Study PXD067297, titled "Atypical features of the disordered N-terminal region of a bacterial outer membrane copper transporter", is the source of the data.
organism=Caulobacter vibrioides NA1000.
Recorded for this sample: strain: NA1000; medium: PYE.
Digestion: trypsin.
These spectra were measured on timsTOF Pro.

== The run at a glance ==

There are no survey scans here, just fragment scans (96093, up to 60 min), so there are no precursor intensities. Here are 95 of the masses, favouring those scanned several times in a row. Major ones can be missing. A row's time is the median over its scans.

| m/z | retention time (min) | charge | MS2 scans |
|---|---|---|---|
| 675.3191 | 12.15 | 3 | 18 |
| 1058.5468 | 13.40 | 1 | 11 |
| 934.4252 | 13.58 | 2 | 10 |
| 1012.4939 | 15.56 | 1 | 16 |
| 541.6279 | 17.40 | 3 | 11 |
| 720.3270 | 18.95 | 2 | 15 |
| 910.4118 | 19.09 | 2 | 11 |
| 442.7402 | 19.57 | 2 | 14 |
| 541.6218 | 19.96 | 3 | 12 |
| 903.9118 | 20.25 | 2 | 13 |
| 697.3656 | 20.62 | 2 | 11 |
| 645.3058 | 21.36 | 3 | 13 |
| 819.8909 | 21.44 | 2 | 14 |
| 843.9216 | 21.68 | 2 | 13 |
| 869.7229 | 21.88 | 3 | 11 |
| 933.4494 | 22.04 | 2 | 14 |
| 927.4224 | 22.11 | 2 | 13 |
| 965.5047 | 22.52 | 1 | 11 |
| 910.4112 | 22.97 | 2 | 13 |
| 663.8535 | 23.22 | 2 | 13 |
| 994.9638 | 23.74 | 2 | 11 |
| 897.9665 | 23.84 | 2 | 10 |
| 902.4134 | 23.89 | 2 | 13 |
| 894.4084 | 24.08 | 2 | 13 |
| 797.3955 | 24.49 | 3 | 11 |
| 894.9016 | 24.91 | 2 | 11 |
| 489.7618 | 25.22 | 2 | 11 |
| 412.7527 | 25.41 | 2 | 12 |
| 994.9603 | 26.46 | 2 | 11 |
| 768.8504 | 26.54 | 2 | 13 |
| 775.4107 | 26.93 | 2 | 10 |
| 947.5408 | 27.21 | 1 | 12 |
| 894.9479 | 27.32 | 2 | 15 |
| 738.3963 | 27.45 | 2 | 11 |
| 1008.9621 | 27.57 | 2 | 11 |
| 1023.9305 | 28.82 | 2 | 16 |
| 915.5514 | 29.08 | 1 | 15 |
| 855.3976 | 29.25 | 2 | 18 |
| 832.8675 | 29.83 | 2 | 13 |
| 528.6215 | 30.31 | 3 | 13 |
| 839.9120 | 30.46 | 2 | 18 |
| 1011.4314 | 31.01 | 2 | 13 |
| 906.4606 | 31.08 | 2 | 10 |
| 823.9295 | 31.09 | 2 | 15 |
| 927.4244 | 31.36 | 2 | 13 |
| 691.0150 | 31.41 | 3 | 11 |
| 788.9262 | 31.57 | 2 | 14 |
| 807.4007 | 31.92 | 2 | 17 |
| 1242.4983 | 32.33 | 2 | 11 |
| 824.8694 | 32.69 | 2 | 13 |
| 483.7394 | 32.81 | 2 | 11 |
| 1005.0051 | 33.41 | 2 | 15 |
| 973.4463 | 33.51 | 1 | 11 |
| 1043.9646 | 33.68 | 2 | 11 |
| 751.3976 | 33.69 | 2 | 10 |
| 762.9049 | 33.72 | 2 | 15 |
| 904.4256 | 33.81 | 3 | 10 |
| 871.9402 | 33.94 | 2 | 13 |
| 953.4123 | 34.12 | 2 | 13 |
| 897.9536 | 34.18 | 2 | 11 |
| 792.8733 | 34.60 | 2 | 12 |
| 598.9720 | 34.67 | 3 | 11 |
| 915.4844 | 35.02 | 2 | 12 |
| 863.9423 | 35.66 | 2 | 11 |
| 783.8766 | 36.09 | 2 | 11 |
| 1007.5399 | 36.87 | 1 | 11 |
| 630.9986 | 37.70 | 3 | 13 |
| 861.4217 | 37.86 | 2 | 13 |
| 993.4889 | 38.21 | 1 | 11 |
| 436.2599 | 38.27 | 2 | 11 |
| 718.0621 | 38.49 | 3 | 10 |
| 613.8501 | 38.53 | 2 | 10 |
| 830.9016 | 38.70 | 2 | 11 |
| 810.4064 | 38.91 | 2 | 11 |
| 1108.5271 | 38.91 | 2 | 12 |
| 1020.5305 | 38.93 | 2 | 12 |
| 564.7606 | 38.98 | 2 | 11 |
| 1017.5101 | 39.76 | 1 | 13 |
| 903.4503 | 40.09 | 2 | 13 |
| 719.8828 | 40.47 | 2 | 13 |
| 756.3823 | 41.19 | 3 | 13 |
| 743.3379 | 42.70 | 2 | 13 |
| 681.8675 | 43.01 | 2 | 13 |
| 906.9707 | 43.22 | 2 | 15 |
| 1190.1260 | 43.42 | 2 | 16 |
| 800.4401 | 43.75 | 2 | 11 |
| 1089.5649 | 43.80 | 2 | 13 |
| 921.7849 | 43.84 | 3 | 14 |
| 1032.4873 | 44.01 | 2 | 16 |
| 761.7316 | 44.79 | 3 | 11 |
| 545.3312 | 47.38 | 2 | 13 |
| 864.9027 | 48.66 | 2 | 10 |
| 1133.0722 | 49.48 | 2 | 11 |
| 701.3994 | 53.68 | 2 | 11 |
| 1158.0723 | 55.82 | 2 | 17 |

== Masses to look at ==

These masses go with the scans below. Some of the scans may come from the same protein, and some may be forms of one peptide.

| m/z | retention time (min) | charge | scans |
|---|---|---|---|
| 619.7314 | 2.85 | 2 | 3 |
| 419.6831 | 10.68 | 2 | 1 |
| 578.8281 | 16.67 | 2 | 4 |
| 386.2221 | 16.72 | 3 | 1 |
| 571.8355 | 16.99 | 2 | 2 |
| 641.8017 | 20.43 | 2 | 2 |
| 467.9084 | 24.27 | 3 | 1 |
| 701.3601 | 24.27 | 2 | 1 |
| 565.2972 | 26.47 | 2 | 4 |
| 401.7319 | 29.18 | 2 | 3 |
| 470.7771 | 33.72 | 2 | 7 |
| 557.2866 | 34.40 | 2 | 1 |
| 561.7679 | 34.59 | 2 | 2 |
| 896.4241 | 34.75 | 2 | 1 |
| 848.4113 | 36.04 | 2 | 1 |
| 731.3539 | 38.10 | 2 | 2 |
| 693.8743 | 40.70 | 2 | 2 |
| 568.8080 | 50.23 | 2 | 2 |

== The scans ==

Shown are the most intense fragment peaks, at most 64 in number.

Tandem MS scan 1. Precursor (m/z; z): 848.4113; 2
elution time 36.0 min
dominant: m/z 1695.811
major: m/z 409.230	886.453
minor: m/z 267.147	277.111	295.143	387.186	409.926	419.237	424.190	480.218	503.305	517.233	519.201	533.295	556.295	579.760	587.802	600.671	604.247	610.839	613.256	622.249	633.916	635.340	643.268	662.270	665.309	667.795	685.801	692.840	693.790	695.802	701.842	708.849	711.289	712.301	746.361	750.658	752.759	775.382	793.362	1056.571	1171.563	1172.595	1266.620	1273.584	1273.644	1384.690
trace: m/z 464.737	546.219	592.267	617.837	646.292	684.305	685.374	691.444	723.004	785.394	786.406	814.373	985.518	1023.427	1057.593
Candidate sequences:
#1 FFETDAVTTQFRPH (confidence 99%)
Peak annotations: 409.23 is y3, 556.30 is y4, 785.39 is y6, 886.45 is y7, 985.52 is y8, 1056.57 is y9, 1171.56 is y10, 295.14 is b2, 424.19 is b3, 711.29 is b6, 692.84 is y12-17(2+), 622.25 is b5-18, 267.15 is a2, 1695.81 is precursor, 387.19 is internal-TDAV

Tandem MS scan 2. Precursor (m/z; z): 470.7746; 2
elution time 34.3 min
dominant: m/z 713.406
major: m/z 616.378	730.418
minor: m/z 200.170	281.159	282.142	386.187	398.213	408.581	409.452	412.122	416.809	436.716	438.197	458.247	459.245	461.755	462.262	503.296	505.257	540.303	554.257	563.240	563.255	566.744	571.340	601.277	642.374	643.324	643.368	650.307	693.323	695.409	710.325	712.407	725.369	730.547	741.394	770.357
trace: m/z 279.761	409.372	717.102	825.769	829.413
Candidate sequences:
#1 QVAALPWR (confidence 98%)
Peak annotations: 458.25 is y3, 571.34 is y4, 642.37 is y5, 713.41 is y6, 281.16 is b3-18, 282.14 is b3-17, 462.26 is precursor-17(2+)

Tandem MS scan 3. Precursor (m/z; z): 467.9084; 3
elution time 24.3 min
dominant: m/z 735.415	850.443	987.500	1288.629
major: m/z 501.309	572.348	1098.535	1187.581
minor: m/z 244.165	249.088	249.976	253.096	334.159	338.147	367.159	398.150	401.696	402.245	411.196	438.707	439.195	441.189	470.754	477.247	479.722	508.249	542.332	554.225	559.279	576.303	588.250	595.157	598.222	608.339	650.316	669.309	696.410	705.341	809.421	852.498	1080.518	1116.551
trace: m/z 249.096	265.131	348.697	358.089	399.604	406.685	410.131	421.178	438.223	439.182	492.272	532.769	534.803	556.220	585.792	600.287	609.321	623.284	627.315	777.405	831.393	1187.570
Candidate sequences:
#1 LTAEHDYAVNLR (confidence 99%)
Peak annotations: 402.25 is y3, 501.31 is y4, 572.35 is y5, 735.42 is y6, 850.44 is y7, 987.50 is y8, 1116.55 is y9, 1187.58 is y10, 1288.63 is y11, 334.16 is b6(2+), 1098.54 is y9-18, 406.69 is b7-18(2+), 253.10 is internal-HD, 338.15 is internal-AEH, 439.20 is internal-TAEH

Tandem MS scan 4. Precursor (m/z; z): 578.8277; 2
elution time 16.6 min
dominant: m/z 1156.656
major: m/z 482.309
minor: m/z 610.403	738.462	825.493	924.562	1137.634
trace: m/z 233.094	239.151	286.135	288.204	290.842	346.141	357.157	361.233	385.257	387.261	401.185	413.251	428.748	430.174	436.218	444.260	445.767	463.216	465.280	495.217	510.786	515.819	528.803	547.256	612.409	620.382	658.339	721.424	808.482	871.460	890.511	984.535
Candidate sequences:
#1 TMVSQKPPIR (confidence 99%)
Peak annotations: 288.20 is y2, 385.26 is y3, 482.31 is y4, 610.40 is y5, 738.46 is y6, 825.49 is y7, 413.25 is y7(2+), 924.56 is y8, 233.09 is b2, 547.26 is b5, 465.28 is y4-17, 401.19 is b4-18, 1156.66 is precursor

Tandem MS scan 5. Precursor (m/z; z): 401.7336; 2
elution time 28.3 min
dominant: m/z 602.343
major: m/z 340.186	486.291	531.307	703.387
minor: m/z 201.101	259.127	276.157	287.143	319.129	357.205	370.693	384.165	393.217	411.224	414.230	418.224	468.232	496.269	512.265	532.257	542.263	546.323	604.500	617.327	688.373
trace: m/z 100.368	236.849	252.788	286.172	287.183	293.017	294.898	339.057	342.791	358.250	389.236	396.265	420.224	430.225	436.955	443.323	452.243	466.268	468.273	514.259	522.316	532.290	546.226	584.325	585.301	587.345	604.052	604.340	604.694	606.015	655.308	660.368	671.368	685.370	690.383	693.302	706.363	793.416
Candidate sequences:
#1 VTALWGR (confidence 95%)
Peak annotations: 418.22 is y3, 531.31 is y4, 602.34 is y5, 703.39 is y6, 685.37 is y6-18, 393.22 is precursor-17(2+)

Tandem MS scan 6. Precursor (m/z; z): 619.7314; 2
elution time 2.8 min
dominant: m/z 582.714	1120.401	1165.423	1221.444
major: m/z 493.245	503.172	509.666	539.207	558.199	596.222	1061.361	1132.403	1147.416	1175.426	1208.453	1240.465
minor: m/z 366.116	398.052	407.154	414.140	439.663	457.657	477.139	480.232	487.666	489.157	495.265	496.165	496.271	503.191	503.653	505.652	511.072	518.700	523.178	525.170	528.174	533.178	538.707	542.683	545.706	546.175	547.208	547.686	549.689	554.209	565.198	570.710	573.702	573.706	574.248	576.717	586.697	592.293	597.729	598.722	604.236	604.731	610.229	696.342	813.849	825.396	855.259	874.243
Candidate sequences: no confident match

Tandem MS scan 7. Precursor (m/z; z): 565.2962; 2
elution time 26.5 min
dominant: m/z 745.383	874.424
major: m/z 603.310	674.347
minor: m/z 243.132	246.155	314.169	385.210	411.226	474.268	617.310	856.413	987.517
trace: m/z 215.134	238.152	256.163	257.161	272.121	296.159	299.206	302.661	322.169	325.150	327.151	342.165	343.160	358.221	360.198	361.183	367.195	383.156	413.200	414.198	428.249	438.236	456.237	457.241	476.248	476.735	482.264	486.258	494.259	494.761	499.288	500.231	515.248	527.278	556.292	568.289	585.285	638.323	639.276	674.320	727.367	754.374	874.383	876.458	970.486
Candidate sequences:
#1 AALEAAELDAR (confidence 99%)
Peak annotations: 246.16 is y2, 361.18 is y3, 474.27 is y4, 603.31 is y5, 674.35 is y6, 745.38 is y7, 874.42 is y8, 987.52 is y9, 494.26 is y9(2+), 256.16 is b3, 385.21 is b4, 456.24 is b5, 527.28 is b6, 457.24 is y4-17, 727.37 is y7-18, 856.41 is y8-18, 970.49 is y9-17, 238.15 is b3-18, 367.20 is b4-18, 438.24 is b5-18, 638.32 is b7-18, 428.25 is a5, 499.29 is a6, 556.29 is precursor-18(2+), 243.13 is internal-LE, 296.16 is internal-ALE-18, 314.17 is internal-ALE, 494.76 is y9(2+) M+1

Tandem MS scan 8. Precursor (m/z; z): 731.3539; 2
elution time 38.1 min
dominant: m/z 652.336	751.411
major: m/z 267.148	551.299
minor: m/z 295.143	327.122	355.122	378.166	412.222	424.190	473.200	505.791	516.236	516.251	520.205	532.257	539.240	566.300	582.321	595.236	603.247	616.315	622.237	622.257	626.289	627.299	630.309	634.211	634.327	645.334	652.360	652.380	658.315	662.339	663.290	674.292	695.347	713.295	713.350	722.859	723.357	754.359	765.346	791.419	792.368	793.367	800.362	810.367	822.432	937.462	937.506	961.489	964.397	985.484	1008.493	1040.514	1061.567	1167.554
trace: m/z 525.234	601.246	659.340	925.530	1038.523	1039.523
Compared with scan 1, the neutral mass is about 234.11 Da lighter. The peaks in common include that scan's b2 and b3. Moved by the same mass: that scan's y7 to 652.34 (y5 here), y8 to 751.41 (y6 here), y10 to 937.46 (y8 here).
Candidate sequences:
#1 FFETDAVTTQFR (confidence 99%)
Peak annotations: 551.30 is y4, 652.34 is y5, 751.41 is y6, 822.43 is y7, 937.46 is y8, 1038.52 is y9, 1167.55 is y10, 295.14 is b2, 424.19 is b3, 525.23 is b4, 810.37 is b7, 634.33 is y5-18, 622.26 is b5-18, 792.37 is b7-18, 267.15 is a2, 378.17 is internal-FET, 1039.52 is y9 M+1

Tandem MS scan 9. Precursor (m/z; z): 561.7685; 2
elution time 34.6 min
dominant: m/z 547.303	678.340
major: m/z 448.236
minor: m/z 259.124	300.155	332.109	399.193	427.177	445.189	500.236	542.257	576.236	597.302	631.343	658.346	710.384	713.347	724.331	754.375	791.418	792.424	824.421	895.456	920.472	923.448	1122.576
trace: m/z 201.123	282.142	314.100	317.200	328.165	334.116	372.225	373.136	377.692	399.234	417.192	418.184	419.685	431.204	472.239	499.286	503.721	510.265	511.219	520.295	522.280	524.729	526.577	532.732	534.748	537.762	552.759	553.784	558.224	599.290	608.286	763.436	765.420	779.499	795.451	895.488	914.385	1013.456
Candidate sequences:
#1 SDELMVLC(cam)R (confidence 99%)
Peak annotations: 448.24 is y3, 547.30 is y4, 678.34 is y5, 791.42 is y6, 920.47 is y7, 332.11 is b3, 445.19 is b4, 576.24 is b5, 431.20 is y3-17, 314.10 is b3-18, 427.18 is b4-18, 558.22 is b5-18, 552.76 is precursor-18(2+)
Likely also present: DLANLSATYR [z=2] - 300.16 is b3, 510.27 is y4, 597.30 is y5, 710.38 is y6

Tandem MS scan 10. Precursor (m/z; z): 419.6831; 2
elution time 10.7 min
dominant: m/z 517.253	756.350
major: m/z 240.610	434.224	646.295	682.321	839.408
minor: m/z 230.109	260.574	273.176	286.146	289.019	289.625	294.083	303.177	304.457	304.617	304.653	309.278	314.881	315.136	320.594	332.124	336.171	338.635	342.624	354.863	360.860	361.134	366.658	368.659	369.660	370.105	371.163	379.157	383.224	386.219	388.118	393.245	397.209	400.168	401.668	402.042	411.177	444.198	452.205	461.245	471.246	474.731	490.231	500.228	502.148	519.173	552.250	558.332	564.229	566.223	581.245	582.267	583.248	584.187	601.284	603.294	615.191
Candidate sequences: not identified

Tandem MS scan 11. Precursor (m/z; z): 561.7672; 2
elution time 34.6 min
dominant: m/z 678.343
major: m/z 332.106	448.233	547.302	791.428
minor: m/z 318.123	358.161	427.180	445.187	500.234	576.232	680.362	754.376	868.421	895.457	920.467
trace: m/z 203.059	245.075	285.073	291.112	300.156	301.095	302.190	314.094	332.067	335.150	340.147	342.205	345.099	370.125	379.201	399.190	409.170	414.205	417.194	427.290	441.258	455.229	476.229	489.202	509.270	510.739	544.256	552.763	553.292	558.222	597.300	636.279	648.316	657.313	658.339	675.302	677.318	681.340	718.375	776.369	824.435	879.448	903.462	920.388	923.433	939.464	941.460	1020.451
Same precursor as scan 9 and at about the same time. Recurring here: that scan's b3, b5, y3, y4, y5, y6 and y7.
Candidate sequences:
#1 SDELMVLC(cam)R (confidence 99%)
Peak annotations: 335.15 is y2, 448.23 is y3, 547.30 is y4, 678.34 is y5, 791.43 is y6, 920.47 is y7, 332.11 is b3, 576.23 is b5, 675.30 is b6, 318.12 is y2-17, 427.18 is b4-18, 558.22 is b5-18, 552.76 is precursor-18(2+), 245.08 is internal-DE, 340.15 is internal-DEL-18, 358.16 is internal-DEL, 489.20 is internal-DELM

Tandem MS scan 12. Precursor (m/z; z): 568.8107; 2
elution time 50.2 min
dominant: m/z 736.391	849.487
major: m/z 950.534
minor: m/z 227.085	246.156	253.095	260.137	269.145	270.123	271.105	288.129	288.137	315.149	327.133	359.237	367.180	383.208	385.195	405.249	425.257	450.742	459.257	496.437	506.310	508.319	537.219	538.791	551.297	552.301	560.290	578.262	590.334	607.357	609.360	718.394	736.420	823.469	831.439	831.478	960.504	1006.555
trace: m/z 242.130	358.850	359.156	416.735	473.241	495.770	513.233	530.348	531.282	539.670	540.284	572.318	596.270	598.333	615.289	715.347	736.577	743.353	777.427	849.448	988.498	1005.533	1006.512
Candidate sequences:
#1 WTLETFLAR (confidence 99%)
Peak annotations: 246.16 is y2, 359.24 is y3, 506.31 is y4, 607.36 is y5, 736.39 is y6, 849.49 is y7, 950.53 is y8, 288.14 is b2, 590.33 is y5-17, 718.39 is y6-18, 831.48 is y7-18, 416.74 is y7-17(2+), 270.12 is b2-18, 383.21 is b3-18, 260.14 is a2, 560.29 is precursor-17(2+)

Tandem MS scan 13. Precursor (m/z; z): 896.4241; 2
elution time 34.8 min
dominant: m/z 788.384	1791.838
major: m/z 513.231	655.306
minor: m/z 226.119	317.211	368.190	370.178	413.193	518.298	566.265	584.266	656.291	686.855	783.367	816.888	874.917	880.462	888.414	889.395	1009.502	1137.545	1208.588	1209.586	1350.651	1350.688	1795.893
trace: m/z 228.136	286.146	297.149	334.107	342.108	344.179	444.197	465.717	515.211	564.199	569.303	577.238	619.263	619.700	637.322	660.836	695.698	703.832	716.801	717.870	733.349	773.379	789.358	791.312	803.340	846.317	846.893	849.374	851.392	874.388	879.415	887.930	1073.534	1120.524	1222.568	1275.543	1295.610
Candidate sequences:
#1 TDPQAAAQEAYEEAGLK (confidence 90%)
Peak annotations: 1009.50 is y9, 1137.55 is y10, 1208.59 is y11, 1350.65 is y13, 788.38 is y15(2+), 513.23 is b5, 584.27 is b6, 655.31 is b7, 783.37 is b8, 1275.54 is b12, 1120.52 is y10-17, 566.27 is b6-18, 1791.84 is precursor

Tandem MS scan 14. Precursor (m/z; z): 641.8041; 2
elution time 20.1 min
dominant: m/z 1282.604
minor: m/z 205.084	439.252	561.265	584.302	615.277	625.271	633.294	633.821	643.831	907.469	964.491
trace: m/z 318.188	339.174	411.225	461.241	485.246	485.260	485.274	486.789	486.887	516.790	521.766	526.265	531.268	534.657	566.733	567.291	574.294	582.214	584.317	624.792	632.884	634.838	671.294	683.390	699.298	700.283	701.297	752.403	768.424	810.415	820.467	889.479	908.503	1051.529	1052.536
Candidate sequences:
#1 C(cam)ASGSHVVFYR (confidence 99%)
Peak annotations: 485.25 is y3, 584.32 is y4, 683.39 is y5, 907.47 is y7, 964.49 is y8, 1051.53 is y9, 526.27 is y9(2+), 699.30 is b7, 567.29 is y4-17, 889.48 is y7-18, 582.21 is b6-18, 633.29 is precursor-17(2+), 1052.54 is y9 M+1

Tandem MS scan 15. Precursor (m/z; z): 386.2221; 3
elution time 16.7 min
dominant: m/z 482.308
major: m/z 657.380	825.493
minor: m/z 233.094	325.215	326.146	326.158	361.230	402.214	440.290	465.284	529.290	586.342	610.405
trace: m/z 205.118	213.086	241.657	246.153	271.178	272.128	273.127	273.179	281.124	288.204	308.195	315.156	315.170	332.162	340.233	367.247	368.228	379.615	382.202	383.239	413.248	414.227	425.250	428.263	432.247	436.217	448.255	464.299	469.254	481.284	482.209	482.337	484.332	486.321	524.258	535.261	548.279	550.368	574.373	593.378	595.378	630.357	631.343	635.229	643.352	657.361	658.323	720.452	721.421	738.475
The same neutral mass as scan 4, at another charge and at about the same time. Shared peaks include that scan's b2, y2, y4, y5, y6, y7 and y7(2+).
Candidate sequences:
#1 TMVSQKPPIR (confidence 99%)
Peak annotations: 288.20 is y2, 482.31 is y4, 241.66 is y4(2+), 610.41 is y5, 738.48 is y6, 825.49 is y7, 413.25 is y7(2+), 233.09 is b2, 332.16 is b3, 271.18 is y2-17, 367.25 is y3-18, 368.23 is y3-17, 464.30 is y4-18, 465.28 is y4-17, 593.38 is y5-17, 658.32 is b6-17, 308.20 is internal-PPI

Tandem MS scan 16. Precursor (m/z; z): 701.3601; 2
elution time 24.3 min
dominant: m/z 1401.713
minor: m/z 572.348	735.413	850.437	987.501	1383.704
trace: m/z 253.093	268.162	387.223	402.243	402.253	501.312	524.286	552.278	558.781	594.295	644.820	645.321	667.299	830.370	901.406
The same neutral mass as scan 3, in a different charge state and at about the same time. The peaks in common include that scan's y3, y4, y5, y6, y7 and y8.
Candidate sequences:
#1 LTAEHDYAVNLR (confidence 99%)
Peak annotations: 402.24 is y3, 501.31 is y4, 572.35 is y5, 735.41 is y6, 850.44 is y7, 987.50 is y8, 558.78 is y9(2+), 594.30 is y10(2+), 644.82 is y11(2+), 552.28 is b5, 667.30 is b6, 830.37 is b7, 901.41 is b8, 268.16 is b3-18, 524.29 is a5, 1401.71 is precursor, 645.32 is y11(2+) M+1

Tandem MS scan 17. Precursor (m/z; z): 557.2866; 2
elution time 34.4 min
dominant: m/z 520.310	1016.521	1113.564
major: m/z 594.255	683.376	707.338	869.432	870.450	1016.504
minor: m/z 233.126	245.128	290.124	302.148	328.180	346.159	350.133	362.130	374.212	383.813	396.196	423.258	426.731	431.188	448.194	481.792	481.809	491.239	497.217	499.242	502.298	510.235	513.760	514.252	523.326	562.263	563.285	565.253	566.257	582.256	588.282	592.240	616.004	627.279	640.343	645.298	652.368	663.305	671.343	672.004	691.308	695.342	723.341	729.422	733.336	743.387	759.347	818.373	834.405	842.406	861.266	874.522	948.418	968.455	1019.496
Candidate sequences:
#1 PFGEYPYLK (confidence 99%)
Peak annotations: 423.26 is y3, 520.31 is y4, 683.38 is y5, 869.43 is y7, 1016.50 is y8, 245.13 is b2, 302.15 is b3, 431.19 is b4, 594.26 is b5, 691.31 is b6, 502.30 is y4-18, 566.26 is a5, 663.31 is a6, 350.13 is internal-GEY

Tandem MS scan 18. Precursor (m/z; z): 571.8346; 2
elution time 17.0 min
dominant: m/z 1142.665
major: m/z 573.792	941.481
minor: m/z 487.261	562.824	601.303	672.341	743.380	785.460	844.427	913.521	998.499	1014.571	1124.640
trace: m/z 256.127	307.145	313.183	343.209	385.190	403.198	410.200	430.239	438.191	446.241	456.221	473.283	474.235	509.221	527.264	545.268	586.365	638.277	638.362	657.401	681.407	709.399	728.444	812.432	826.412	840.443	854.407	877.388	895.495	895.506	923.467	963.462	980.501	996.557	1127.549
Candidate sequences:
#1 KTQGAAINALR (confidence 90%)
Peak annotations: 473.28 is y4, 586.37 is y5, 657.40 is y6, 728.44 is y7, 785.46 is y8, 913.52 is y9, 1014.57 is y10, 996.56 is y10-18, 562.82 is precursor-18(2+), 1142.67 is precursor

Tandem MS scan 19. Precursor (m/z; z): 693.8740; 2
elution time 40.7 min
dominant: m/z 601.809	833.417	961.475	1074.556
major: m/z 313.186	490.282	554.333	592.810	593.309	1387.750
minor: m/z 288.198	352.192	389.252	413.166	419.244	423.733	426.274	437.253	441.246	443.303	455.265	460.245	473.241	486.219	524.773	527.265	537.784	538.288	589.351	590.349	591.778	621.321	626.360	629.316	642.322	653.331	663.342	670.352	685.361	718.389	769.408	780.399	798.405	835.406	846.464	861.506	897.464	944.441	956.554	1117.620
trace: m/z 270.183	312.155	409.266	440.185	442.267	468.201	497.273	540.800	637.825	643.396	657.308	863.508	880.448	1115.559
Candidate sequences:
#1 LAQLQDEVAMLR (confidence 99%)
Peak annotations: 288.20 is y2, 419.24 is y3, 490.28 is y4, 589.35 is y5, 718.39 is y6, 833.42 is y7, 961.48 is y8, 1074.56 is y9, 537.78 is y9(2+), 601.81 is y10(2+), 313.19 is b3, 426.27 is b4, 554.33 is b5, 798.41 is b7, 897.46 is b8, 944.44 is y8-17, 592.81 is y10-18(2+), 593.31 is y10-17(2+), 780.40 is b7-18, 880.45 is b8-17, 685.36 is precursor-17(2+), 441.25 is internal-AQLQ, 486.22 is internal-LQDE

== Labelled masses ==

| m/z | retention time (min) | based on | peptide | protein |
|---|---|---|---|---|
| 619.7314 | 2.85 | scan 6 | not assigned | - |
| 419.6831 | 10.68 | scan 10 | not assigned | - |
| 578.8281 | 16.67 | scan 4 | TMVSQKPPIR | pheS |
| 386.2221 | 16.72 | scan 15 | TMVSQKPPIR | pheS |
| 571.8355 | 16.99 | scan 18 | KTQGAAINALR | pheS |
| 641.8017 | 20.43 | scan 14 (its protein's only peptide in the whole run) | C(cam)ASGSHVVFYR | parE1 (rests on one peptide) |
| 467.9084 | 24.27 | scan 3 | LTAEHDYAVNLR | Conserved hypothetical membrane protein (A0A0H3CBA6) |
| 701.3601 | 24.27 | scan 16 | LTAEHDYAVNLR | Conserved hypothetical membrane protein (A0A0H3CBA6) |
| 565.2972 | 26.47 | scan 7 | AALEAAELDAR | pheS |
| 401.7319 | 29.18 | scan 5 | VTALWGR | Phosphohydrolase, MutT/nudix family protein (A0A0H3CBV5) |
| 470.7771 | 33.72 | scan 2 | QVAALPWR | Phosphohydrolase, MutT/nudix family protein (A0A0H3CBV5) |
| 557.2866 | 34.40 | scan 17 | PFGEYPYLK | Phosphohydrolase, MutT/nudix family protein (A0A0H3CBV5) |
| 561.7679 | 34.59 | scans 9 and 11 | SDELMVLC(cam)R | Conserved hypothetical membrane protein (A0A0H3CBA6) |
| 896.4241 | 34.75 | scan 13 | TDPQAAAQEAYEEAGLK | Phosphohydrolase, MutT/nudix family protein (A0A0H3CBV5) |
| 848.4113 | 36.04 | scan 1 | FFETDAVTTQFRPH | pheS |
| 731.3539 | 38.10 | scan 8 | FFETDAVTTQFR | pheS |
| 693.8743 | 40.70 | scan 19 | LAQLQDEVAMLR | Conserved hypothetical membrane protein (A0A0H3CBA6) |
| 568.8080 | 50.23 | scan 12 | WTLETFLAR | pheS |

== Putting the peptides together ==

- Scans 1, 4, 7, 8, 12, 15 and 18: 6 peptides of Phenylalanine--tRNA ligase alpha subunit (pheS, B8H307). These scans cover residues 54-64, 76-86, 182-191 and 230-252 of its 357 residues.
- Scans 2, 5, 13 and 17: 4 peptides of Phosphohydrolase, MutT/nudix family protein (CCNA_02354, A0A0H3CBV5). These scans cover residues 21-28, 59-75, 82-90 and 178-184 of its 187 residues.
- Scans 3, 9, 11, 16 and 19: 3 peptides of Conserved hypothetical membrane protein (CCNA_03059, A0A0H3CBA6). These scans cover residues 127-138, 155-163 and 169-180 of its 185 residues.